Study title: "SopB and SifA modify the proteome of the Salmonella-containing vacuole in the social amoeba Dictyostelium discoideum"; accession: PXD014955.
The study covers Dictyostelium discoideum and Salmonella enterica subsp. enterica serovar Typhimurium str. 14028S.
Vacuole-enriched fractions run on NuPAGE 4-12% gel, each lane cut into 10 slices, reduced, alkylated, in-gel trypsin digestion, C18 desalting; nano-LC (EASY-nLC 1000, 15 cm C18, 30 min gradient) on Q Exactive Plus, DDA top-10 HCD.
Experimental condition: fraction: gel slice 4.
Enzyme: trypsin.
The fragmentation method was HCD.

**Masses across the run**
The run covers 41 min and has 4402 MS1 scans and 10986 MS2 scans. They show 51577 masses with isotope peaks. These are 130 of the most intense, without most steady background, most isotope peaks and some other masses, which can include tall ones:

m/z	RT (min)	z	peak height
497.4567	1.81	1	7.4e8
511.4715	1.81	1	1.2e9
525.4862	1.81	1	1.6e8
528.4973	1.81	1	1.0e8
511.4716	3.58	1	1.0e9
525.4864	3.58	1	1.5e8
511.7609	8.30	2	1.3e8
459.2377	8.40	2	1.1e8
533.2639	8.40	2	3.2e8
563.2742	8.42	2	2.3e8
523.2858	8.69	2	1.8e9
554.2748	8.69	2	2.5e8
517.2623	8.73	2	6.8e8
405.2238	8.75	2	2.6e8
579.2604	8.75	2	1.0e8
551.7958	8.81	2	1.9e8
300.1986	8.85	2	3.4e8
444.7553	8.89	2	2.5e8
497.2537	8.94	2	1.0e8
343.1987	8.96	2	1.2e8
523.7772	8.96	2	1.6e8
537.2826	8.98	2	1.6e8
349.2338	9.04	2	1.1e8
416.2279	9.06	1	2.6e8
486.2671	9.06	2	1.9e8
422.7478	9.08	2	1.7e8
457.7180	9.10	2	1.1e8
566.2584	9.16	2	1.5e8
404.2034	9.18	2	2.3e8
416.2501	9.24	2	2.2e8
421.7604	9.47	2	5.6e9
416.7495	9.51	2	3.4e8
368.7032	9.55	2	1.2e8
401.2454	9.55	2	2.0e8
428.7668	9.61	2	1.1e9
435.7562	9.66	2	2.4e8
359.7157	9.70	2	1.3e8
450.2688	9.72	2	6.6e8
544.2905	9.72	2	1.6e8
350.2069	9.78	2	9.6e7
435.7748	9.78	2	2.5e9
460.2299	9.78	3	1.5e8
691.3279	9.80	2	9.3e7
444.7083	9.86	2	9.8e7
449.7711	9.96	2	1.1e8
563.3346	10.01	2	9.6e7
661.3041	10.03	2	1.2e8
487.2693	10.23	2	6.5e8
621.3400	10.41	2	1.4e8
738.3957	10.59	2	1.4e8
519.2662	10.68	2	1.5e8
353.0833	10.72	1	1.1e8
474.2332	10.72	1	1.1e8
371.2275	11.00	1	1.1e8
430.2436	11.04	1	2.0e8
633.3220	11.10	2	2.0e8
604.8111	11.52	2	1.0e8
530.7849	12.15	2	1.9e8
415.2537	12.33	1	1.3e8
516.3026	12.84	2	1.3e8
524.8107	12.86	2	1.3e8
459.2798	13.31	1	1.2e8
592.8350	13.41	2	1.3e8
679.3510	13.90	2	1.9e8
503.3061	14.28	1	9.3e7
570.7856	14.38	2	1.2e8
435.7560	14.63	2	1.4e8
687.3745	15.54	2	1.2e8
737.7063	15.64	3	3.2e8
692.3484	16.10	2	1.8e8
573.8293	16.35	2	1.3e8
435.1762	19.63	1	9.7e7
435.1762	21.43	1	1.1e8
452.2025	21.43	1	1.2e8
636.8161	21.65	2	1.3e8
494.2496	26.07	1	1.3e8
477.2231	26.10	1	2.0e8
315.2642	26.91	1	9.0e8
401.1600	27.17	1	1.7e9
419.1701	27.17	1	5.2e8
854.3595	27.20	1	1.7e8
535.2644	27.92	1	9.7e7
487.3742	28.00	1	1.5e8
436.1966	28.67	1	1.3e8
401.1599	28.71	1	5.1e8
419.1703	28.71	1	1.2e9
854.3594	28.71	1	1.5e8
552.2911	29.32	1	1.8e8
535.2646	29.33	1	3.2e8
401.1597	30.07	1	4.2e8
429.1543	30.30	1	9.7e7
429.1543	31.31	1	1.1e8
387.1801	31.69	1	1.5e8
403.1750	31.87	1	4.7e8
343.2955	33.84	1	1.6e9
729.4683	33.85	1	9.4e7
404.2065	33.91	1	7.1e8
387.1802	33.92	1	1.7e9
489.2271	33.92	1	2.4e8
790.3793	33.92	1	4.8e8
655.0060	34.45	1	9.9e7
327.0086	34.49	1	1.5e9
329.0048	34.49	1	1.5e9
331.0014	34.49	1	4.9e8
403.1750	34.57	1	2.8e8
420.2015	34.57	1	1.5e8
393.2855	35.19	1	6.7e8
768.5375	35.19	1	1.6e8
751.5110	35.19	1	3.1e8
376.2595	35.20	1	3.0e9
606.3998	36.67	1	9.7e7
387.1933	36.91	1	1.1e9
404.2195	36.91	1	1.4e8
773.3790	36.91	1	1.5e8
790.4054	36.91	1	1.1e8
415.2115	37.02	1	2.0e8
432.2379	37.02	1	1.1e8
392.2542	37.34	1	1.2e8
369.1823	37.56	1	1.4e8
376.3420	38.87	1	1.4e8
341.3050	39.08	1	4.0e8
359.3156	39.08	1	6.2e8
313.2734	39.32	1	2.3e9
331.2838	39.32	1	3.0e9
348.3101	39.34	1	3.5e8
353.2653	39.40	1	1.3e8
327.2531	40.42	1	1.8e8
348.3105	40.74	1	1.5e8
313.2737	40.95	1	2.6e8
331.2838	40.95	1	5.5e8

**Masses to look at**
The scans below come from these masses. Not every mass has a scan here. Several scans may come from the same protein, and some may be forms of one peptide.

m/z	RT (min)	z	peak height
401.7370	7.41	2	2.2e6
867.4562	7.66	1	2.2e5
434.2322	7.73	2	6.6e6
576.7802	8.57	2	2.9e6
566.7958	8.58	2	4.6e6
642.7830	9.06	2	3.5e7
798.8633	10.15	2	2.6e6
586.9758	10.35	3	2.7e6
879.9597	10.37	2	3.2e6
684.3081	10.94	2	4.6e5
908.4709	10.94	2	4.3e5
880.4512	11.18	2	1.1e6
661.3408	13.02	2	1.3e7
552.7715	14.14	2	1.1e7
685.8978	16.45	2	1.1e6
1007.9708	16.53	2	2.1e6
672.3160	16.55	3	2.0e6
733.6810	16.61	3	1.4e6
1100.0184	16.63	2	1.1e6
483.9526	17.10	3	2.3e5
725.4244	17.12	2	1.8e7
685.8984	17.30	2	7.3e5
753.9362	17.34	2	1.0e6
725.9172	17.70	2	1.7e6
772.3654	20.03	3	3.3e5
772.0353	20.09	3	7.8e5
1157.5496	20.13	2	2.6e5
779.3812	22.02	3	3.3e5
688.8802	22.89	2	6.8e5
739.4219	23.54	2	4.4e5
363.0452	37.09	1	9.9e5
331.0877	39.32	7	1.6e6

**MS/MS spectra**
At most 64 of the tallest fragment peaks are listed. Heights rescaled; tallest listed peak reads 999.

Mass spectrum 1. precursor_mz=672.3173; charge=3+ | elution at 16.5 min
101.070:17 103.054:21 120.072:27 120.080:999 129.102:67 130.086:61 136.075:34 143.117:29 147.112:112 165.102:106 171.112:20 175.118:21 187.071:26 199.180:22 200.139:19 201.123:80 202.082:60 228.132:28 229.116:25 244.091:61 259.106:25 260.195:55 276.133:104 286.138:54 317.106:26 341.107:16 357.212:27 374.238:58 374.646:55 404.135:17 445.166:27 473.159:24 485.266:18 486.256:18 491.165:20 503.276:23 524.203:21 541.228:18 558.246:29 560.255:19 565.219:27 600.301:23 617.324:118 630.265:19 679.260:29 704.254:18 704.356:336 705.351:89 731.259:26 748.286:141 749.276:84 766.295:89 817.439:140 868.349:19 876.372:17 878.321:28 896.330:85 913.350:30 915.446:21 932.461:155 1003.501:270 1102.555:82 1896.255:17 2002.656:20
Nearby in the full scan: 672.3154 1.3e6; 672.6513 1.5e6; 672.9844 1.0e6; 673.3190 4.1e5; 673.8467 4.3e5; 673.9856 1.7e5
Peptide: FQSSDNSFVADLSNENLK
Probability correct: 99%
Source protein: Dolichyl-diphosphooligosaccharide--protein glycosyltransferase subunit swp1 (swp1, Q54HG9)
What each peak is: Q immonium at 101.070, F immonium at 120.080, y1-H2O+ at 129.102, y1-NH3+ at 130.086, int. VA-CO at 143.117, y1+ at 147.112, int. VA at 171.112, int. AD at 187.071, int. NL-CO at 200.139, int. LS at 201.123, int. NS at 202.082, int. NL at 228.132, int. DL at 229.116, int. NE at 244.091, b2-NH3+ at 259.106, y2+ at 260.195, b2+ at 276.133, int. VAD at 286.138, int. SDN at 317.106, y3-NH3+ at 357.212, y3+ at 374.238, int. SNEN at 445.166, y4-H2O+ at 485.266, y4-NH3+ at 486.256, y4+ at 503.276, b5+ at 565.219, y5-NH3+ at 600.301, y5+ at 617.324, b6+ at 679.260, y6+ at 704.356, b7-H2O+ at 748.286, b7-NH3+ at 749.276, b7+ at 766.295, y7+ at 817.439, b8-NH3+ at 896.330, b8+ at 913.350, y8-NH3+ at 915.446, y8+ at 932.461, y9+ at 1003.501, y10+ at 1102.555

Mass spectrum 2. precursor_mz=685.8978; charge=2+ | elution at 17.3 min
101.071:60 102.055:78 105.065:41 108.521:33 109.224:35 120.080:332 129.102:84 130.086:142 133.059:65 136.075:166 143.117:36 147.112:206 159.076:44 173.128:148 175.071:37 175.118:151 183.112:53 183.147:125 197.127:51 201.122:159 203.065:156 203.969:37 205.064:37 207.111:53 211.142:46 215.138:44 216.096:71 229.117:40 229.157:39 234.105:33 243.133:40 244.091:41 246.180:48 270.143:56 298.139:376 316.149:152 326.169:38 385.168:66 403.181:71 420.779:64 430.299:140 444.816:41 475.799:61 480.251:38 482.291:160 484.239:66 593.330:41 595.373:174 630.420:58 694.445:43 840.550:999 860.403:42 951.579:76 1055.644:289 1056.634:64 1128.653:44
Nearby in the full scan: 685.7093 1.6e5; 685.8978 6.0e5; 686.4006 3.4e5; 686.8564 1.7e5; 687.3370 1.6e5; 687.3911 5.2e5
Peptide: N(deam)SISQPISLALVK
Probability correct: 99%
Source protein: Dolichyl-diphosphooligosaccharide--protein glycosyltransferase subunit swp1 (swp1, Q54HG9)
What each peak is: Q immonium at 101.071, y1-H2O+ at 129.102, y1-NH3+ at 130.086, y1+ at 147.112, int. SI-CO at 173.128, a2+ at 175.071, int. SI-H2O at 183.112, int. PI-CO at 183.147, int. SI at 201.122, b2+ at 203.065, int. PI at 211.142, int. SQ at 216.096, y2-NH3+ at 229.157, y2+ at 246.180, b3-H2O+ at 298.139, b3+ at 316.149, b4-H2O+ at 385.168, b4+ at 403.181, y8++ at 420.779, y4+ at 430.299, y9-H2O++ at 475.799, y6+ at 630.420, y8+ at 840.550, y9-NH3+ at 951.579, y10+ at 1055.644

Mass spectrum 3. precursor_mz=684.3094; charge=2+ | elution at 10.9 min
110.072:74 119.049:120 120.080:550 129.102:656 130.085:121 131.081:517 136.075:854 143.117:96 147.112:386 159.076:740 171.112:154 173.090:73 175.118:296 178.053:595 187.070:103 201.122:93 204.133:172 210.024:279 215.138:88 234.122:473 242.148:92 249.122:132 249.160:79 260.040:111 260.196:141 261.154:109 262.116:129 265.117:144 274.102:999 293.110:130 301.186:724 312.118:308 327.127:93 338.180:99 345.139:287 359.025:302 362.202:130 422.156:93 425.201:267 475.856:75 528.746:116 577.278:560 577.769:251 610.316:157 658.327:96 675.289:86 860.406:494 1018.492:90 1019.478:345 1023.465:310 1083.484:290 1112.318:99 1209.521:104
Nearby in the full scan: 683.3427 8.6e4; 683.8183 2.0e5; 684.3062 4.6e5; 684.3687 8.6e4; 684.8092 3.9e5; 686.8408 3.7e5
Peptide: SADAYSYTFTNK
Probability correct: 99%
Source protein: Dolichyl-diphosphooligosaccharide--protein glycosyltransferase subunit swp1 (swp1, Q54HG9)
What each peak is: F immonium at 120.080, y1-H2O+ at 129.102, y1-NH3+ at 130.085, a2+ at 131.081, Y immonium at 136.075, y1+ at 147.112, b2+ at 159.076, int. AD at 187.070, int. TF at 249.122, y2+ at 261.154, int. YT at 265.117, b3+ at 274.102, b4-H2O+ at 327.127, b4+ at 345.139, y3+ at 362.202, y5+ at 610.316, y7+ at 860.406, y8+ at 1023.465

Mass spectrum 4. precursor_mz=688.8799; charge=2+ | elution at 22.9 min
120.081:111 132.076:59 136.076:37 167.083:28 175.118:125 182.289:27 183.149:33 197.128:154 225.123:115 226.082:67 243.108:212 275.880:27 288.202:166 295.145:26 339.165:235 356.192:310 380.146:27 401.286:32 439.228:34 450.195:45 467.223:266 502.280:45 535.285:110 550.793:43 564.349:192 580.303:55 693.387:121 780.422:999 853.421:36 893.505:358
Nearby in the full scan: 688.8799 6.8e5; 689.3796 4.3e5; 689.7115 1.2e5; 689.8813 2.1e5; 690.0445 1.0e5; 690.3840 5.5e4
Peptide: QINQISEYLLR
Probability correct: 98%
Source protein: Dolichyl-diphosphooligosaccharide--protein glycosyltransferase subunit swp1 (swp1, Q54HG9)
What each peak is: Y immonium at 136.076, y1+ at 175.118, b2-NH3+ at 225.123, int. NQ at 243.108, y2+ at 288.202, b3-NH3+ at 339.165, b3+ at 356.192, int. SEY at 380.146, y3+ at 401.286, b4-NH3+ at 467.223, y8-H2O++ at 502.280, y4+ at 564.349, b5-NH3+ at 580.303, y5+ at 693.387, y6+ at 780.422, y7+ at 893.505

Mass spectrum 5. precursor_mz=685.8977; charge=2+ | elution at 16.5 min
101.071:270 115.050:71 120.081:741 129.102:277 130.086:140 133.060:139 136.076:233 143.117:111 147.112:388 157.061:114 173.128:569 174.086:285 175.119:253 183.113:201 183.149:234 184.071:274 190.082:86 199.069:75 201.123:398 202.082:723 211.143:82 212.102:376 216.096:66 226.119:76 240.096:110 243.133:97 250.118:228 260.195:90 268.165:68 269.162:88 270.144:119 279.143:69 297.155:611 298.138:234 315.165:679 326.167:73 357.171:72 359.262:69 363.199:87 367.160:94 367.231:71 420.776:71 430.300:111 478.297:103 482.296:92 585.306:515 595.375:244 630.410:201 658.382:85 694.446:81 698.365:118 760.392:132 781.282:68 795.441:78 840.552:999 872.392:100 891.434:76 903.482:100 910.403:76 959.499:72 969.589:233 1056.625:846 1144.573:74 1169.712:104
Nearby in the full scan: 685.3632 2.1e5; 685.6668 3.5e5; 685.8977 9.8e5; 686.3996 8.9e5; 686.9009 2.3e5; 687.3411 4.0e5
The same precursor as scan 2. A modification may sit on another residue here, which would move the fragments between the two sites. Shared peaks include scan 2's y1+, y4+, y6+, y8+ and y8++.
Peptide: NSISQ(deam)PISLALVK
Probability correct: 99%
Source protein: Dolichyl-diphosphooligosaccharide--protein glycosyltransferase subunit swp1 (swp1, Q54HG9)
What each peak is: y1-H2O+ at 129.102, y1-NH3+ at 130.086, y1+ at 147.112, int. SI-CO at 173.128, a2+ at 174.086, int. SI-H2O at 183.113, int. PI-CO at 183.149, b2-H2O+ at 184.071, int. SI at 201.123, b2+ at 202.082, int. PI at 211.143, b3-H2O+ at 297.155, b3-NH3+ at 298.138, b3+ at 315.165, y3+ at 359.262, y8++ at 420.776, y4+ at 430.300, int. PISLA at 482.296, int. PISLAL at 595.375, y6+ at 630.410, y8+ at 840.552, y9+ at 969.589, y10+ at 1056.625, y11+ at 1169.712

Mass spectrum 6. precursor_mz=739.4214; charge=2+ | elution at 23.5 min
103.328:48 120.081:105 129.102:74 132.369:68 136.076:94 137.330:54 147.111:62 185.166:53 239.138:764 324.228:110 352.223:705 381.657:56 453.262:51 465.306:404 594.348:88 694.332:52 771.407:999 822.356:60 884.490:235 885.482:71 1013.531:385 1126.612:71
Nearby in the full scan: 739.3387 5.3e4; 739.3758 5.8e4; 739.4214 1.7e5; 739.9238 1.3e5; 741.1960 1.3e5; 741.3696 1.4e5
Peptide: (fo)-LPLIEIPSNNIAR
Probability correct: 40%
Source protein: Dolichyl-diphosphooligosaccharide--protein glycosyltransferase subunit swp1 (swp1, Q54HG9), if the peptide is right
What each peak is: b2+ at 239.138, a3+ at 324.228, b3+ at 352.223, b4+ at 465.306, b5+ at 594.348, y7+ at 771.407, y8+ at 884.490, y9+ at 1013.531, y10+ at 1126.612

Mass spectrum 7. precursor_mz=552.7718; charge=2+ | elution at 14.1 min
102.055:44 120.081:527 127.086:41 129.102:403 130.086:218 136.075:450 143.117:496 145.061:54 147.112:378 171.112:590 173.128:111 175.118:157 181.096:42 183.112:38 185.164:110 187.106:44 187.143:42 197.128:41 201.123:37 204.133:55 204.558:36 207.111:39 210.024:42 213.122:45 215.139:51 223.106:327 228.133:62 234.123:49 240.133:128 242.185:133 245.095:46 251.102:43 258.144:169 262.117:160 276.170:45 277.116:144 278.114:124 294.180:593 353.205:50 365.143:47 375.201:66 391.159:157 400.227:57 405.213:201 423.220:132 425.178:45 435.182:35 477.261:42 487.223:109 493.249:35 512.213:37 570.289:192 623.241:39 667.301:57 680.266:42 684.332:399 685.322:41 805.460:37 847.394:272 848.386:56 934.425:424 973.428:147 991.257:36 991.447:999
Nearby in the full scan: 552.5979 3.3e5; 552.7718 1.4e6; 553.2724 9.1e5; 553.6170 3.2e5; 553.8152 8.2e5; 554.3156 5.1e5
Peptide: LGSYNFEFK
Probability correct: 99%
Source protein: Dolichyl-diphosphooligosaccharide--protein glycosyltransferase subunit swp1 (swp1, Q54HG9)
What each peak is: E immonium at 102.055, F immonium at 120.081, y1-H2O+ at 129.102, y1-NH3+ at 130.086, Y immonium at 136.075, a2+ at 143.117, int. GS at 145.061, y1+ at 147.112, b2+ at 171.112, int. SY-CO at 223.106, int. NF-CO at 234.123, b3-H2O+ at 240.133, int. SY at 251.102, b3+ at 258.144, int. NF at 262.117, y2-H2O+ at 276.170, int. FE at 277.116, int. YN at 278.114, y2+ at 294.180, int. SYN at 365.143, int. NFE at 391.159, y3-H2O+ at 405.213, y3+ at 423.220, int. YNF at 425.178, y8-H2O++ at 487.223, int. SYNF at 512.213, y4+ at 570.289, y5-NH3+ at 667.301, y5+ at 684.332, y6+ at 847.394, y7+ at 934.425, y8-H2O+ at 973.428, y8+ at 991.447

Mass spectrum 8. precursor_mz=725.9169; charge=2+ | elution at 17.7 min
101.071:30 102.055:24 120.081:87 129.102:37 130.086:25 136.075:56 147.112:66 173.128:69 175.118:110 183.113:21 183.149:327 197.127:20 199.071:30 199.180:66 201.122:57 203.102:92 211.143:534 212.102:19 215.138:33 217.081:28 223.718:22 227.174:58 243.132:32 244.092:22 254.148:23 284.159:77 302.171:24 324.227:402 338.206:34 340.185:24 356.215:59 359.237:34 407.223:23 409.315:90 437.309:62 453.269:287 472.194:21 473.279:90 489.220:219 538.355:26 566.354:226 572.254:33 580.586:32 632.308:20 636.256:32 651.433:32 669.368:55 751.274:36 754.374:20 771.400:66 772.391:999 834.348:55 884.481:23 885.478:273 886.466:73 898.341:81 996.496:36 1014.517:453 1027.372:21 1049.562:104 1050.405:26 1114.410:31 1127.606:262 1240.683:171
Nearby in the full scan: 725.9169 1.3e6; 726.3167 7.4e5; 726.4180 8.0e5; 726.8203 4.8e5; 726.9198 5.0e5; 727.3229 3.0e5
Peptide: LPLIEIPSN(deam)NIAR
Probability correct: 90%
Source protein: Dolichyl-diphosphooligosaccharide--protein glycosyltransferase subunit swp1 (swp1, Q54HG9)
What each peak is: E immonium at 102.055, y1+ at 175.118, a2+ at 183.149, int. LI-CO at 199.180, b2+ at 211.143, int. IE-CO at 215.138, int. LI at 227.174, int. IE at 243.132, b3+ at 324.227, int. LIE-H2O at 338.206, int. EIP at 340.185, int. LIE at 356.215, y3+ at 359.237, a4+ at 409.315, b4+ at 437.309, int. PLIE at 453.269, y4+ at 473.279, a5+ at 538.355, b5+ at 566.354, y12++ at 669.368, y7-H2O+ at 754.374, y7+ at 772.391, y8+ at 885.478, y9-H2O+ at 996.496, y9+ at 1014.517, y10+ at 1127.606, y11+ at 1240.683

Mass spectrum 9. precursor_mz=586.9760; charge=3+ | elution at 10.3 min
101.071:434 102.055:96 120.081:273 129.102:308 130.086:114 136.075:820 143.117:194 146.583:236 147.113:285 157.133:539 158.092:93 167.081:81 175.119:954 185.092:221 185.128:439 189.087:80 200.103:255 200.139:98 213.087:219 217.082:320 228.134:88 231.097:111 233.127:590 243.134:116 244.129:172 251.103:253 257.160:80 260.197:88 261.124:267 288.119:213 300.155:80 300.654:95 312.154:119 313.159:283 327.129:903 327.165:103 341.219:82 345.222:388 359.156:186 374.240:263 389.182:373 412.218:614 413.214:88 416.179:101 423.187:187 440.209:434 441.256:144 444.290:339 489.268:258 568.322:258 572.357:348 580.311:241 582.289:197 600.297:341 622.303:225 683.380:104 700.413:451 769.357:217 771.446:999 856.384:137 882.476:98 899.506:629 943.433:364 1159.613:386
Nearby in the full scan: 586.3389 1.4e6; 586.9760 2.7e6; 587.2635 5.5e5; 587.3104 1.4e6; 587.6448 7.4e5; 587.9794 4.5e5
Peptide: IASEAQPYQAQQVGIR
Probability correct: 99%
Source protein: Dolichyl-diphosphooligosaccharide--protein glycosyltransferase subunit swp1 (swp1, Q54HG9)
What each peak is: Q immonium at 101.071, E immonium at 102.055, Y immonium at 136.075, a2+ at 157.133, y1-NH3+ at 158.092, y1+ at 175.119, b2+ at 185.128, int. SE-CO at 189.087, int. AQ at 200.103, int. QV-CO at 200.139, int. SE at 217.082, int. QV at 228.134, int. PY-CO at 233.127, int. PY at 261.124, int. ASE at 288.119, y3+ at 345.222, int. ASEA at 359.156, int. QPY at 389.182, int. QQVG at 413.214, int. SEAQ at 416.179, y4+ at 444.290, y5+ at 572.357, y10++ at 580.311, b6-H2O+ at 582.289, b6+ at 600.297, y6-NH3+ at 683.380, y6+ at 700.413, y7+ at 771.446, y8-NH3+ at 882.476, y8+ at 899.506, y10+ at 1159.613

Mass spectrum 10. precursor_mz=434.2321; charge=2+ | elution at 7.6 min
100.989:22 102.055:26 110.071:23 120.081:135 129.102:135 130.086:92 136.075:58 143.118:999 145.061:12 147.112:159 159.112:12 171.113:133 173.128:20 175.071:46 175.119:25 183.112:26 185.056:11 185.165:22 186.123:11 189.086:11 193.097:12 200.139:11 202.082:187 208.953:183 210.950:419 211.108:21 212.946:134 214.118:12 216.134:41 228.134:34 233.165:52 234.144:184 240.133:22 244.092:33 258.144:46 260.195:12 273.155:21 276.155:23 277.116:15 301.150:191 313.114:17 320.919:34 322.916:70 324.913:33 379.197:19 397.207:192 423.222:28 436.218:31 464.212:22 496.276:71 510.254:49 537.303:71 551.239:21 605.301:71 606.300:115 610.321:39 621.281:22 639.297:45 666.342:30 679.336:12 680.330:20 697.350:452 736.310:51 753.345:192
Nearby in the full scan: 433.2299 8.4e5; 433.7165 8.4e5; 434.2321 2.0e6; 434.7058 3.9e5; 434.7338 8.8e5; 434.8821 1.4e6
Peptide: GISNVYSK
Probability correct: 99%
Source protein: Dolichyl-diphosphooligosaccharide--protein glycosyltransferase subunit swp1 (swp1, Q54HG9)
What each peak is: y1-H2O+ at 129.102, y1-NH3+ at 130.086, Y immonium at 136.075, a2+ at 143.118, y1+ at 147.112, b2+ at 171.113, int. NV-CO at 186.123, int. SN at 202.082, int. NV at 214.118, y2-H2O+ at 216.134, y2+ at 234.144, b3-H2O+ at 240.133, b3+ at 258.144, int. SNV at 301.150, y3-H2O+ at 379.197, y3+ at 397.207, int. SNVY at 464.212, y4+ at 496.276, y5+ at 610.321, y6-H2O+ at 679.336, y6-NH3+ at 680.330, y6+ at 697.350

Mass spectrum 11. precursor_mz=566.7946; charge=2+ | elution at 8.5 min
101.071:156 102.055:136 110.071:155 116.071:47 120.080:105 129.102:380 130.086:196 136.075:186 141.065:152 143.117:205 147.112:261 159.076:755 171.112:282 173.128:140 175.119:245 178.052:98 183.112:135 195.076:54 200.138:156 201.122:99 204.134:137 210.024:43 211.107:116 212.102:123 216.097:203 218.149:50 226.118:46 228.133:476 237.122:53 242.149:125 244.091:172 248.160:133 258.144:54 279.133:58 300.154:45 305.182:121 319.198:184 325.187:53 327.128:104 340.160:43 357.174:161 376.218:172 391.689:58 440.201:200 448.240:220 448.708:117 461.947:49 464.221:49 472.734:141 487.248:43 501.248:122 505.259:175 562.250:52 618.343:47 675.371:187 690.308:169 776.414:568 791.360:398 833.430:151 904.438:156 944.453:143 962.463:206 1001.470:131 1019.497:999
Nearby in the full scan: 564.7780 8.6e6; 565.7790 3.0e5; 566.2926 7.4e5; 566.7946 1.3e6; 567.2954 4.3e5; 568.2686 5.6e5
Peptide: IGETNIE(cam)ATK
Probability correct: 65%
Source protein: Dolichyl-diphosphooligosaccharide--protein glycosyltransferase subunit swp1 (swp1, Q54HG9), if the peptide is right
What each peak is: E immonium at 102.055, y1-H2O+ at 129.102, y1-NH3+ at 130.086, a2+ at 143.117, y1+ at 147.112, b2+ at 171.112, y2+ at 248.160, b3+ at 300.154, y3+ at 319.198, y8-H2O++ at 472.734, y4-H2O+ at 487.248, y9-H2O++ at 501.248, y4+ at 505.259, y5+ at 618.343, y7+ at 833.430, y9+ at 1019.497

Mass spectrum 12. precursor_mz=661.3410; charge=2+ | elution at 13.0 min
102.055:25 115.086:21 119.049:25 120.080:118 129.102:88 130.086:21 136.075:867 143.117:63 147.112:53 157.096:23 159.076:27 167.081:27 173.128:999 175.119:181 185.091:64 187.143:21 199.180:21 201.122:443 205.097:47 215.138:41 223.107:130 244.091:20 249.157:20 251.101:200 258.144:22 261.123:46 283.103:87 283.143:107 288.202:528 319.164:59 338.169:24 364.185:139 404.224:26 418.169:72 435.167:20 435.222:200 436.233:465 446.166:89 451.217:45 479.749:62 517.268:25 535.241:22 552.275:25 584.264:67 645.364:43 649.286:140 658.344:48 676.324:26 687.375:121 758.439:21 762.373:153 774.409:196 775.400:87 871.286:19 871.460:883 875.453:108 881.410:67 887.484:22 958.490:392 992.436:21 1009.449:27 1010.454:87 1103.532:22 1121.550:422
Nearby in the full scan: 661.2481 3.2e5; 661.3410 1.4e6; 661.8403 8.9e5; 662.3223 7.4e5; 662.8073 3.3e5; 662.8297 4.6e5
Peptide: SIYSPSGLNDIR
Probability correct: 99%
Source protein: Dolichyl-diphosphooligosaccharide--protein glycosyltransferase subunit swp1 (swp1, Q54HG9)
What each peak is: Y immonium at 136.075, int. SP-CO at 157.096, int. SP-H2O at 167.081, a2+ at 173.128, y1+ at 175.119, int. SP at 185.091, b2+ at 201.122, int. YS-CO at 223.107, int. YS at 251.101, int. SGL at 258.144, y2+ at 288.202, b3+ at 364.185, y8++ at 436.233, b4+ at 451.217, y9++ at 479.749, y4+ at 517.268, y10-H2O++ at 552.275, int. PSGLND at 584.264, y6+ at 687.375, y7+ at 774.409, y8+ at 871.460, y9+ at 958.490, y10+ at 1121.550

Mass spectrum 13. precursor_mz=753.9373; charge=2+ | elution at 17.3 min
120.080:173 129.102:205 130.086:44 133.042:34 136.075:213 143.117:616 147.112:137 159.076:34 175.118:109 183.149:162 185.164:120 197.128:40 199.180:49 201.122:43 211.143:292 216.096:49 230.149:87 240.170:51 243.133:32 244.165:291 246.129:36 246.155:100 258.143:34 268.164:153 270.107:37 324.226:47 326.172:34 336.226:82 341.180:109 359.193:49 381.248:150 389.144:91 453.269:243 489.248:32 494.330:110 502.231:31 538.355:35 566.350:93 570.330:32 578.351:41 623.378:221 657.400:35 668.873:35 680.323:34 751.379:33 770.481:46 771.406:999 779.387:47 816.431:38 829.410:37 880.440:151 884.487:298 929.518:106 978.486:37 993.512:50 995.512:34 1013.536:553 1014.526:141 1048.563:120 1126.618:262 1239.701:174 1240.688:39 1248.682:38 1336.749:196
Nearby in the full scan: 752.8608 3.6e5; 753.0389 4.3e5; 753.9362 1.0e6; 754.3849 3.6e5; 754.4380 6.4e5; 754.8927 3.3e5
Peptide: (cam)-LPLIEIPSNNIAR
Probability correct: 85%
Source protein: Dolichyl-diphosphooligosaccharide--protein glycosyltransferase subunit swp1 (swp1, Q54HG9)
What each peak is: a1+ at 143.117, y1+ at 175.118, int. PL-CO at 183.149, int. PL at 211.143, a2+ at 240.170, int. IE at 243.133, y2+ at 246.155, b2+ at 268.164, int. PLI at 324.226, b3+ at 381.248, int. PLIE at 453.269, b4+ at 494.330, int. PLIEI at 566.350, b5+ at 623.378, y12++ at 668.873, y7+ at 771.406, y8+ at 884.487, y9-H2O+ at 995.512, y9+ at 1013.536, y10+ at 1126.618, y11+ at 1239.701, y12+ at 1336.749

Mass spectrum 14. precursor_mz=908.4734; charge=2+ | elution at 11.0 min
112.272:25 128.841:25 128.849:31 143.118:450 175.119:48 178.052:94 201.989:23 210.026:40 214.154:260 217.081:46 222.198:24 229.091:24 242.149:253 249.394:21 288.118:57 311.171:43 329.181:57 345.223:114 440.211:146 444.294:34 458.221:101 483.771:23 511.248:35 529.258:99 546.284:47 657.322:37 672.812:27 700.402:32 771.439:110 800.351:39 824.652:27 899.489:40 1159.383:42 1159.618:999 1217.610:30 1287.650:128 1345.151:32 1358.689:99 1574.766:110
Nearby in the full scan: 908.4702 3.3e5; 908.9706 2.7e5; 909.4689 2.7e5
Against scan 9, this peptide measures about 57.03 Da heavier. The peaks in common include that scan's y1+, y3+, y4+, y6+, y7+, y8+ and y10+. Shifted by that mass: scan 9's b2+ to 242.149, b6+ to 657.322.
Peptide: (cam)-IASEAQPYQAQQVGIR
Probability correct: 70%
Source protein: Dolichyl-diphosphooligosaccharide--protein glycosyltransferase subunit swp1 (swp1, Q54HG9), if the peptide is right
What each peak is: a1+ at 143.118, y1+ at 175.119, a2+ at 214.154, int. SE at 217.081, b2+ at 242.149, int. ASE at 288.118, b3-H2O+ at 311.171, b3+ at 329.181, y3+ at 345.223, b4-H2O+ at 440.211, y4+ at 444.294, b4+ at 458.221, b5-H2O+ at 511.248, b5+ at 529.258, b6+ at 657.322, y6+ at 700.402, y7+ at 771.439, y8+ at 899.489, y10+ at 1159.618, y11+ at 1287.650, y12+ at 1358.689, y14+ at 1574.766

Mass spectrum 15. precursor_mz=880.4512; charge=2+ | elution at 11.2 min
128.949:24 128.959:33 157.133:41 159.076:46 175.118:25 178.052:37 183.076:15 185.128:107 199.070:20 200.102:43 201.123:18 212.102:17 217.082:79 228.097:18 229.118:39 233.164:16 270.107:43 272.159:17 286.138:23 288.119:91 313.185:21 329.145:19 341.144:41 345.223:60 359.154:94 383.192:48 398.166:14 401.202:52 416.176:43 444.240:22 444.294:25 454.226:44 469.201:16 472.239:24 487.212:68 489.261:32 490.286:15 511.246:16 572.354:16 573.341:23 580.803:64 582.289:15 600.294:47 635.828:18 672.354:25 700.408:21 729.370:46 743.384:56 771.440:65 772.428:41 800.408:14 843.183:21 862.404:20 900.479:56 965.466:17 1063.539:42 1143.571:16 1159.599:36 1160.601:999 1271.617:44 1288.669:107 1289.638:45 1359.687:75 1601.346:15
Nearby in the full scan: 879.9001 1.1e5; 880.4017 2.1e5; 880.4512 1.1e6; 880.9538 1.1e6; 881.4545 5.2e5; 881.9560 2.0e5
Against scan 9, this peptide measures about 0.98 Da heavier. Shared peaks include scan 9's b2+, b6+, y1+, y3+, y4+, y5+, y6+ and y7+. Shifted by that mass, divided by the ion's charge: that scan's y8+ to 900.479, y10+ to 1160.601, y10++ to 580.803.
Peptide: IASEAQPYQ(deam)AQQVGIR
Probability correct: 85%
Alternatives: IASEAQPYQAQ(deam)QVGIR - 5%
Localization is not certain.
Source protein: Dolichyl-diphosphooligosaccharide--protein glycosyltransferase subunit swp1 (swp1, Q54HG9)
What each peak is (first sequence): a2+ at 157.133, int. AS at 159.076, y1+ at 175.118, b2+ at 185.128, int. SE-H2O at 199.070, int. AQ at 200.102, int. SE at 217.082, int. ASE-H2O at 270.107, b3+ at 272.159, int. ASE at 288.119, int. EAQ at 329.145, y3+ at 345.223, int. ASEA at 359.154, b4-H2O+ at 383.192, b4+ at 401.202, int. SEAQ at 416.176, a5+ at 444.240, y4+ at 444.294, b5-H2O+ at 454.226, b5+ at 472.239, y5+ at 572.354, y10++ at 580.803, b6-H2O+ at 582.289, b6+ at 600.294, y6+ at 700.408, y7+ at 771.440, y8+ at 900.479, y9+ at 1063.539, y10-NH3+ at 1143.571, y10+ at 1160.601, y11-NH3+ at 1271.617, y11+ at 1288.669, y12+ at 1359.687

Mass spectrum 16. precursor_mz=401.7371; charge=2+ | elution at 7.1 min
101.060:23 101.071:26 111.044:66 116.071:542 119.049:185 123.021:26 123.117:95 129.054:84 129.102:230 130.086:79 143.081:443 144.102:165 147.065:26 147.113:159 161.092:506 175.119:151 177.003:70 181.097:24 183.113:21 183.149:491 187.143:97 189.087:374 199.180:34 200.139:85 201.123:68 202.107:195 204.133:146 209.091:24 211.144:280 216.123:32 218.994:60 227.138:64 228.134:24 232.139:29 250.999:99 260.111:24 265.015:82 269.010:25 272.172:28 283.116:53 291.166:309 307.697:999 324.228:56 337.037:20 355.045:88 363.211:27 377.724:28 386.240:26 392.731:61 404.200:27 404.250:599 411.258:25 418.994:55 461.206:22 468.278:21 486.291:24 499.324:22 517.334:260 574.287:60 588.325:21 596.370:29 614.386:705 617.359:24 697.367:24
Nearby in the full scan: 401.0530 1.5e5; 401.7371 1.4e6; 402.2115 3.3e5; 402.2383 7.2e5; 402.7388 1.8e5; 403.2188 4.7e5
Peptide: STPILSGK
Probability correct: 99%
Source protein: Dolichyl-diphosphooligosaccharide--protein glycosyltransferase subunit swp1 (swp1, Q54HG9)
What each peak is: y1-H2O+ at 129.102, y1-NH3+ at 130.086, y1+ at 147.113, a2+ at 161.092, int. LS-H2O at 183.113, int. PI-CO at 183.149, b2+ at 189.087, int. LS at 201.123, y2+ at 204.133, int. PI at 211.144, y3+ at 291.166, y6++ at 307.697, int. PIL at 324.228, y4-H2O+ at 386.240, precursor-H2O++ at 392.731, y4+ at 404.250, int. PILS at 411.258, int. PILSG at 468.278, y5-H2O+ at 499.324, y5+ at 517.334, y6-H2O+ at 596.370, y6+ at 614.386

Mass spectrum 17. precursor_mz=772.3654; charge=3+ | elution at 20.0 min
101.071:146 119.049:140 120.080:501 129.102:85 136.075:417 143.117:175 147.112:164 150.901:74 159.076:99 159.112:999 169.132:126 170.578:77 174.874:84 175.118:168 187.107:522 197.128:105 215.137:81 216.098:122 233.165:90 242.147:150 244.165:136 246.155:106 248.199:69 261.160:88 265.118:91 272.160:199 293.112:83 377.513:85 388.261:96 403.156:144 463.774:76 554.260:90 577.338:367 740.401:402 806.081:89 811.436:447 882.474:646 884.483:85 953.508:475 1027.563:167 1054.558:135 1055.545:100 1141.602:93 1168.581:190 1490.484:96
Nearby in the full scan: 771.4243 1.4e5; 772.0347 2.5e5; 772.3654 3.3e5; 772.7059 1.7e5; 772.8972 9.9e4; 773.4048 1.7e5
Peptide: SVSTDDEGN(deam)LQNTAAAYFALAR
Probability correct: 65%
Alternatives: SVSTDDEGNLQ(deam)NTAAAYFALAR - 15%; SVSTDDEGNLQN(deam)TAAAYFALAR - 5%
Source protein: Dolichyl-diphosphooligosaccharide--protein glycosyltransferase subunit swp1 (swp1, Q54HG9)
What each peak is (first sequence): Q immonium at 101.071, F immonium at 120.080, Y immonium at 136.075, a2+ at 159.112, y1+ at 175.118, b2+ at 187.107, int. NT at 216.098, int. LQ at 242.147, y2+ at 246.155, y5+ at 577.338, y6+ at 740.401, y7+ at 811.436, y8+ at 882.474, y9+ at 953.508, y10+ at 1054.558, y11+ at 1168.581

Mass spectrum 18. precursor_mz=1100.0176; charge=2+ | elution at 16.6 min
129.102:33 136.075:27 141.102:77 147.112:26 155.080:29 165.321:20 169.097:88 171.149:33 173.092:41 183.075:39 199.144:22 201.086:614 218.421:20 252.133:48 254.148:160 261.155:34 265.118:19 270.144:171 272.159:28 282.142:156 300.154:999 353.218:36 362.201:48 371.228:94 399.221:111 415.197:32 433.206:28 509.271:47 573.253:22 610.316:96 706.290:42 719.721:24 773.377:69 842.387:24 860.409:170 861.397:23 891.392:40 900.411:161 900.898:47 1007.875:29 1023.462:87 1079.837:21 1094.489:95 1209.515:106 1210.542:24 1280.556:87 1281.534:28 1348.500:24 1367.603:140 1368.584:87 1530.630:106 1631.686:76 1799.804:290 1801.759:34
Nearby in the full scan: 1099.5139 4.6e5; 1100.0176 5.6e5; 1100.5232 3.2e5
Peptide: EAVVPATYSADAYSYTFTNK with an M+1 precursor
Probability correct: 99%
Source protein: Dolichyl-diphosphooligosaccharide--protein glycosyltransferase subunit swp1 (swp1, Q54HG9)
What each peak is: y1-H2O+ at 129.102, Y immonium at 136.075, int. PA-CO at 141.102, y1+ at 147.112, int. PA at 169.097, int. VV-CO at 171.149, a2+ at 173.092, b2-H2O+ at 183.075, int. VV at 199.144, b2+ at 201.086, int. PAT-H2O at 252.133, y2+ at 261.155, int. TY at 265.118, int. PAT at 270.144, a3+ at 272.159, b3-H2O+ at 282.142, b3+ at 300.154, y3+ at 362.201, a4+ at 371.228, b4+ at 399.221, int. PATY at 433.206, y4+ at 509.271, y5+ at 610.316, y6+ at 773.377, y7+ at 860.409, y16-H2O++ at 891.392, y16++ at 900.411, y8+ at 1023.462, y12+ at 1367.603, y16+ at 1799.804

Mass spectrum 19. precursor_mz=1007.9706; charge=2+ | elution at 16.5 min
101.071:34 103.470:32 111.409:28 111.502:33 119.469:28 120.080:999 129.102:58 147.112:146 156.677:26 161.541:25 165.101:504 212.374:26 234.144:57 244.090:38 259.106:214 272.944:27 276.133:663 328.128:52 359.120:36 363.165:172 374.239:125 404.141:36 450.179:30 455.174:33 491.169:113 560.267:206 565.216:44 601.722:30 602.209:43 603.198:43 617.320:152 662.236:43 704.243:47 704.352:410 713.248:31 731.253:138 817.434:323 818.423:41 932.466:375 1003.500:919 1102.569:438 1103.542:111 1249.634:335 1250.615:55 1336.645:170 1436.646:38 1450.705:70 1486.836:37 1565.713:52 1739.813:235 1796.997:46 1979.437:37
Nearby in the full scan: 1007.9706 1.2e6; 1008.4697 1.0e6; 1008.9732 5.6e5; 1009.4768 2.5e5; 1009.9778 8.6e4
Same neutral mass as scan 1, in a different charge state and at about the same time. The peaks in common include that scan's y1+, y3+, y5+, y6+, y7+, y8+, y9+ and y10+.
Peptide: FQSSDNSFVADLSNENLK
Probability correct: 99%
Source protein: Dolichyl-diphosphooligosaccharide--protein glycosyltransferase subunit swp1 (swp1, Q54HG9)
What each peak is: Q immonium at 101.071, F immonium at 120.080, y1-H2O+ at 129.102, y1+ at 147.112, int. NE at 244.090, b2-NH3+ at 259.106, b2+ at 276.133, b3+ at 363.165, y3+ at 374.239, int. SSDN at 404.141, b5+ at 565.216, y5+ at 617.320, b6-NH3+ at 662.236, y6+ at 704.352, y7+ at 817.434, y8+ at 932.466, y9+ at 1003.500, y10+ at 1102.569, y11+ at 1249.634, y12+ at 1336.645, y13+ at 1450.705, y14+ at 1565.713, y16+ at 1739.813

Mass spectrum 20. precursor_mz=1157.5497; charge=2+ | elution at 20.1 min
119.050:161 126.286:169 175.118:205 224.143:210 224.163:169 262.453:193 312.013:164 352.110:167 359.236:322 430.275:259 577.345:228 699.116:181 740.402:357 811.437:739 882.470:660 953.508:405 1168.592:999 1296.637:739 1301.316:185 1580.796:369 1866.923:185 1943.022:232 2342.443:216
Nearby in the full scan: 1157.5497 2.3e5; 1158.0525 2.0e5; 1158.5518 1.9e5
Peptide: SVSTDDEGNLQNTAAAYFALAR
Probability correct: 90%
Source protein: Dolichyl-diphosphooligosaccharide--protein glycosyltransferase subunit swp1 (swp1, Q54HG9)
What each peak is: y1+ at 175.118, y3+ at 359.236, y4+ at 430.275, y5+ at 577.345, y6+ at 740.402, y7+ at 811.437, y8+ at 882.470, y9+ at 953.508, y11+ at 1168.592, y12+ at 1296.637, y15+ at 1580.796

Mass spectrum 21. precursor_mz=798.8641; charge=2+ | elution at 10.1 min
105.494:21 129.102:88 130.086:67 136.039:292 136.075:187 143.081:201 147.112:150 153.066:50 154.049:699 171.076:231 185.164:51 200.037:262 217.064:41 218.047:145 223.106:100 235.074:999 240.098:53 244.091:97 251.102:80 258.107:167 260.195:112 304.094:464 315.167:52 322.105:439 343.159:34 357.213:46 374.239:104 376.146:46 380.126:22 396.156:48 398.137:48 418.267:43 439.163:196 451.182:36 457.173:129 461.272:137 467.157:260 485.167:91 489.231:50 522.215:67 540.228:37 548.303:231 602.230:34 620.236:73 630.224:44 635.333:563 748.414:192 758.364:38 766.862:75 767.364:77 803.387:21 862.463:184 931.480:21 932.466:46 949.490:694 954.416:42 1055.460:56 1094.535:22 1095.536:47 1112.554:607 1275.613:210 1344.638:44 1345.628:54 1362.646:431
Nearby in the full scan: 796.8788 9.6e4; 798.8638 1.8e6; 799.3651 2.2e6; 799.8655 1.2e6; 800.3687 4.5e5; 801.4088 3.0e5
Peptide: SM(ox)SYYSNLSSSNIK
Probability correct: 99%
Source protein: Dolichyl-diphosphooligosaccharide--protein glycosyltransferase subunit swp1 (swp1, Q54HG9)
What each peak is: y1-H2O+ at 129.102, y1-NH3+ at 130.086, Y immonium at 136.075, y1+ at 147.112, b2-CH4SO+ at 171.076, b2-H2O+ at 217.064, int. SY-CO at 223.106, b2+ at 235.074, int. SY at 251.102, b3-CH4SO+ at 258.107, y2+ at 260.195, b3-H2O+ at 304.094, int. SNL at 315.167, b3+ at 322.105, y3-NH3+ at 357.213, y3+ at 374.239, int. SSSN at 376.146, int. M(ox)SY-H2O at 380.126, int. M(ox)SY at 398.137, a4+ at 457.173, y4+ at 461.272, b4-H2O+ at 467.157, b4+ at 485.167, y5+ at 548.303, b5-H2O+ at 630.224, y6+ at 635.333, y7+ at 748.414, precursor-CH4SO++ at 766.862, precursor-CH4SO++ iso1 at 767.364, y8+ at 862.463, y9-H2O+ at 931.480, y9-NH3+ at 932.466, y9+ at 949.490, y10-H2O+ at 1094.535, y10-NH3+ at 1095.536, y10+ at 1112.554, y11+ at 1275.613, y12-H2O+ at 1344.638, y12-NH3+ at 1345.628, y12+ at 1362.646

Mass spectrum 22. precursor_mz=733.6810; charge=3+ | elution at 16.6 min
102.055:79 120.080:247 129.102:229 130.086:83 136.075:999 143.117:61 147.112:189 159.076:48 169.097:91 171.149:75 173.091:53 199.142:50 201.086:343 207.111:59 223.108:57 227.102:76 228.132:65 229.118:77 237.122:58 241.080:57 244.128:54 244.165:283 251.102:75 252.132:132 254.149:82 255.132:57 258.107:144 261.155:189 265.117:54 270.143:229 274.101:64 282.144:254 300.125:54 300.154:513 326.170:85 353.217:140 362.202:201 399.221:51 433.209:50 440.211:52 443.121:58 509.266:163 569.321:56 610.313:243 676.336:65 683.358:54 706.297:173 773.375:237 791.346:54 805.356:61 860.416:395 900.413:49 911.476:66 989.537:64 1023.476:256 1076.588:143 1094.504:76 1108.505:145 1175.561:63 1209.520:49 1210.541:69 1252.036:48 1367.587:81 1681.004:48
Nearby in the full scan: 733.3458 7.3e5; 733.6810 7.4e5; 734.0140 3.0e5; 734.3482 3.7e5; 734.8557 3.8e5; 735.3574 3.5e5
Peptide: EAVVPATYSADAYSYTFTNK with an M+1 precursor
Probability correct: 99%
Source protein: Dolichyl-diphosphooligosaccharide--protein glycosyltransferase subunit swp1 (swp1, Q54HG9)
What each peak is: a1+ at 102.055, F immonium at 120.080, y1-H2O+ at 129.102, y1-NH3+ at 130.086, Y immonium at 136.075, y1+ at 147.112, int. SA at 159.076, int. PA at 169.097, int. VV-CO at 171.149, a2+ at 173.091, int. VV at 199.142, b2+ at 201.086, int. YS-CO at 223.108, int. TY-CO at 237.122, y2-NH3+ at 244.128, int. YS at 251.102, int. PAT-H2O at 252.132, int. ADA at 258.107, y2+ at 261.155, int. TY at 265.117, int. PAT at 270.143, int. SAD at 274.101, b3-H2O+ at 282.144, b3+ at 300.154, y3+ at 362.202, b4+ at 399.221, y4+ at 509.266, y5+ at 610.313, y6+ at 773.375, y7+ at 860.416, y16++ at 900.413, y8+ at 1023.476, y9+ at 1094.504, b12+ at 1175.561, y10+ at 1209.520, y12+ at 1367.587

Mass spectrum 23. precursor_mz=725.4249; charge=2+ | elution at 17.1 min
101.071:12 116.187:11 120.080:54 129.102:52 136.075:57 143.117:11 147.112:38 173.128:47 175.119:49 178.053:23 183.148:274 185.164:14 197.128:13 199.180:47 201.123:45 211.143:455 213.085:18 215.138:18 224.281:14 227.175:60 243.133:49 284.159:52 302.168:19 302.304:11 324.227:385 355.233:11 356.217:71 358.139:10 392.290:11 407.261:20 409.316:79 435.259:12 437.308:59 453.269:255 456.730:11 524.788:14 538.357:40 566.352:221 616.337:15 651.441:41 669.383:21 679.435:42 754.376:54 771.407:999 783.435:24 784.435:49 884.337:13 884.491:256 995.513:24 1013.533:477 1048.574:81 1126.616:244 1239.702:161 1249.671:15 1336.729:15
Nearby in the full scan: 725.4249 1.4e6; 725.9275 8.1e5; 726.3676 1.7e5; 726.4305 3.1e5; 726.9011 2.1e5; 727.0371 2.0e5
Relative to scan 13, this peptide measures about 57.02 Da lighter. The peaks in common include scan 13's y1+, y7+, y8+, y9+, y10+ and y11+. Shifted by that mass: that scan's b2+ to 211.143, b3+ to 324.227, b4+ to 437.308, b5+ to 566.352.
Peptide: LPLIEIPSNNIAR
Probability correct: 99%
Source protein: Dolichyl-diphosphooligosaccharide--protein glycosyltransferase subunit swp1 (swp1, Q54HG9)
What each peak is: y1+ at 175.119, a2+ at 183.148, int. LI-CO at 199.180, b2+ at 211.143, int. IE-CO at 215.138, int. LI at 227.175, int. IE at 243.133, b3+ at 324.227, int. LIE at 356.217, a4+ at 409.316, b4+ at 437.308, int. PLIE at 453.269, a5+ at 538.357, b5+ at 566.352, a6+ at 651.441, b6+ at 679.435, y7-NH3+ at 754.376, y7+ at 771.407, y8+ at 884.491, y9-H2O+ at 995.513, y9+ at 1013.533, y10+ at 1126.616, y11+ at 1239.702

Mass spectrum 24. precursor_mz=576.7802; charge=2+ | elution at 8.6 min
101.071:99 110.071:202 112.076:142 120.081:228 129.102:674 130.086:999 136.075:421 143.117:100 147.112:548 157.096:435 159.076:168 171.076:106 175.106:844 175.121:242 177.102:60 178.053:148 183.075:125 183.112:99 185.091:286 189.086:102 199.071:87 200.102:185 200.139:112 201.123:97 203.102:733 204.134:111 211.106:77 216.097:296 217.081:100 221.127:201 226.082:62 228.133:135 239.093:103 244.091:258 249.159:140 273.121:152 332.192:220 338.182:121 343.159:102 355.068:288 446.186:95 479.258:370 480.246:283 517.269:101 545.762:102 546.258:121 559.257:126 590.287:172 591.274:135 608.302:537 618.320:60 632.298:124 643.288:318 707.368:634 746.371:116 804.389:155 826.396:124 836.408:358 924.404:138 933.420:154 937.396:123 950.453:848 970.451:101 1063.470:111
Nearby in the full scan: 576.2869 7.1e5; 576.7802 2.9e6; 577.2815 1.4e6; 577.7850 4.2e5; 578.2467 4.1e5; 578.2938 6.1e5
Peptide: TTNEVQ(deam)FGQK
Probability correct: 95%
Source protein: Dolichyl-diphosphooligosaccharide--protein glycosyltransferase subunit swp1 (swp1, Q54HG9)
What each peak is: Q immonium at 101.071, F immonium at 120.081, y1-H2O+ at 129.102, y1-NH3+ at 130.086, y1+ at 147.112, a2+ at 175.106, b2-H2O+ at 185.091, b2+ at 203.102, int. TN at 216.097, int. NE-H2O at 226.082, int. NE at 244.091, y3+ at 332.192, int. NEV at 343.159, b4+ at 446.186, y4+ at 479.258, y5-NH3+ at 591.274, y5+ at 608.302, y6+ at 707.368, y7+ at 836.408, y8-NH3+ at 933.420, y8+ at 950.453

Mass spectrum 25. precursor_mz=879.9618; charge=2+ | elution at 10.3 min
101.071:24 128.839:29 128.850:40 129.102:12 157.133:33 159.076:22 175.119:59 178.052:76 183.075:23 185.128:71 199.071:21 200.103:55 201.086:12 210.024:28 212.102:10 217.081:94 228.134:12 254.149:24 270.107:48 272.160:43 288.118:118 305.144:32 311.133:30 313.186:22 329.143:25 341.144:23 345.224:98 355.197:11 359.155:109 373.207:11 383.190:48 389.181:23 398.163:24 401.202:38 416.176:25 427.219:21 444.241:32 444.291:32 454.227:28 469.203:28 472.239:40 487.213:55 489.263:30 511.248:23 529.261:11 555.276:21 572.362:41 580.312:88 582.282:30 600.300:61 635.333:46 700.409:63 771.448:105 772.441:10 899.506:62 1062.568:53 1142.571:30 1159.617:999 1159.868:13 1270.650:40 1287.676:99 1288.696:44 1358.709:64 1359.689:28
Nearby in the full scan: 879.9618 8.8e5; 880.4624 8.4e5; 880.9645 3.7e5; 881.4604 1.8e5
The same neutral mass as scan 9, at another charge and at about the same time. The peaks in common include that scan's y1+, y3+, y4+, y6+, y7+, y8+, y10+ and y10++.
Peptide: IASEAQPYQAQQVGIR
Probability correct: 99%
Source protein: Dolichyl-diphosphooligosaccharide--protein glycosyltransferase subunit swp1 (swp1, Q54HG9)
What each peak is: Q immonium at 101.071, a2+ at 157.133, int. AS at 159.076, y1+ at 175.119, int. EA-H2O at 183.075, b2+ at 185.128, int. SE-H2O at 199.071, int. AQ at 200.103, int. EA at 201.086, int. SE at 217.081, int. QV at 228.134, b3-H2O+ at 254.149, int. ASE-H2O at 270.107, b3+ at 272.160, int. ASE at 288.118, int. EAQ-H2O at 311.133, int. EAQ at 329.143, y3+ at 345.224, int. ASEA at 359.155, a4+ at 373.207, b4-H2O+ at 383.190, int. QPY at 389.181, b4+ at 401.202, int. SEAQ at 416.176, y4+ at 444.291, b5-H2O+ at 454.227, b5+ at 472.239, y10++ at 580.312, b6-H2O+ at 582.282, b6+ at 600.300, y6+ at 700.409, y7+ at 771.448, y8+ at 899.506, y9+ at 1062.568, y10+ at 1159.617, y11-NH3+ at 1270.650, y11+ at 1287.676, y12+ at 1358.709

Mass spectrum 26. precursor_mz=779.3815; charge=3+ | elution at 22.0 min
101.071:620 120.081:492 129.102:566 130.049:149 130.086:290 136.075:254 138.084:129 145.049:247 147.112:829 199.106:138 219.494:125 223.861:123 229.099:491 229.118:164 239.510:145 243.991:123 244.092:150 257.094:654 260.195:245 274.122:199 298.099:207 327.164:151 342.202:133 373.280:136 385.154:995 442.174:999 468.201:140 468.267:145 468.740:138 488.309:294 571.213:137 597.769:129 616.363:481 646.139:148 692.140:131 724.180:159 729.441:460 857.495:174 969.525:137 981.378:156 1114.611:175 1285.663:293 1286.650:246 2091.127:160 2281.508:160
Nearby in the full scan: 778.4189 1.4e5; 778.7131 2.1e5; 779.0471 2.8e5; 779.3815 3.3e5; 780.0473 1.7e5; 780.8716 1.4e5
Peptide: C(cam)LQGESSSSLGNEQQLQDLLK with an M+2 precursor
Probability correct: 99%
Source protein: Dolichyl-diphosphooligosaccharide--protein glycosyltransferase subunit swp1 (swp1, Q54HG9)
What each peak is: Q immonium at 101.071, y1-H2O+ at 129.102, y1-NH3+ at 130.086, y1+ at 147.112, int. DL at 229.118, int. NE at 244.092, y2+ at 260.195, b2+ at 274.122, int. DLL at 342.202, y3+ at 373.280, b3-NH3+ at 385.154, b4-NH3+ at 442.174, y4+ at 488.309, b5-NH3+ at 571.213, y5+ at 616.363, y6+ at 729.441, y7+ at 857.495, y9+ at 1114.611, y11+ at 1285.663

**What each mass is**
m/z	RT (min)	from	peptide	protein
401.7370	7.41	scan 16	STPILSGK	swp1
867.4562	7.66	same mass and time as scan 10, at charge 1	GISNVYSK	swp1
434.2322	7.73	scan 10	GISNVYSK	swp1
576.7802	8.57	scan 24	TTNEVQ(deam)FGQK	swp1
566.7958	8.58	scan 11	IGETNIE(cam)ATK (uncertain)	swp1, if the peptide is right
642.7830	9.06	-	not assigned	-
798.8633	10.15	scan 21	SM(ox)SYYSNLSSSNIK	swp1
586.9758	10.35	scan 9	IASEAQPYQAQQVGIR	swp1
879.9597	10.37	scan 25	IASEAQPYQAQQVGIR	swp1
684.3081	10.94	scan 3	SADAYSYTFTNK	swp1
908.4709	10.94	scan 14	(cam)-IASEAQPYQAQQVGIR (uncertain)	swp1, if the peptide is right
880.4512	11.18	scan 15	IASEAQPYQ(deam)AQQVGIR (site uncertain)	swp1
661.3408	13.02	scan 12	SIYSPSGLNDIR	swp1
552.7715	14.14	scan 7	LGSYNFEFK	swp1
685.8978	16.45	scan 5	NSISQ(deam)PISLALVK	swp1
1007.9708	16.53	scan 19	FQSSDNSFVADLSNENLK	swp1
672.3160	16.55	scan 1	FQSSDNSFVADLSNENLK	swp1
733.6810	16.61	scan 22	EAVVPATYSADAYSYTFTNK with an M+1 precursor	swp1
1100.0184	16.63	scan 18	EAVVPATYSADAYSYTFTNK with an M+1 precursor	swp1
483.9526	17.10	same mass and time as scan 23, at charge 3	LPLIEIPSNNIAR	swp1
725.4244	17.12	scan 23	LPLIEIPSNNIAR	swp1
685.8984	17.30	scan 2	N(deam)SISQPISLALVK	swp1
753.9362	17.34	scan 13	(cam)-LPLIEIPSNNIAR	swp1
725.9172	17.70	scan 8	LPLIEIPSN(deam)NIAR	swp1
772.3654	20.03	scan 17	SVSTDDEGN(deam)LQNTAAAYFALAR (uncertain)	swp1
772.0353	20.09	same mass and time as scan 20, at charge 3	SVSTDDEGNLQNTAAAYFALAR	swp1
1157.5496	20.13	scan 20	SVSTDDEGNLQNTAAAYFALAR	swp1
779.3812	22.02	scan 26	C(cam)LQGESSSSLGNEQQLQDLLK with an M+2 precursor	swp1
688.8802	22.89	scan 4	QINQISEYLLR	swp1
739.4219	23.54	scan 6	(fo)-LPLIEIPSNNIAR (only a guess)	swp1, if the peptide is right
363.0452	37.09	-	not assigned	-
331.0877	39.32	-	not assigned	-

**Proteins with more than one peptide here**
- Scans 1, 2, 3, 4, 5, 7, 8, 9, 10, 12, 13, 15, 16, 17, 18, 19, 20, 21, 22, 23, 24, 25 and 26: 15 peptides of Dolichyl-diphosphooligosaccharide--protein glycosyltransferase subunit swp1 (swp1, Q54HG9). These scans cover residues 30-37, 117-137, 195-216, 284-294, 317-341, 369-376, 380-406, 451-473, 478-493, 500-519 and 670-683 of its 685 residues. Scans 6, 11 and 14 may belong here too.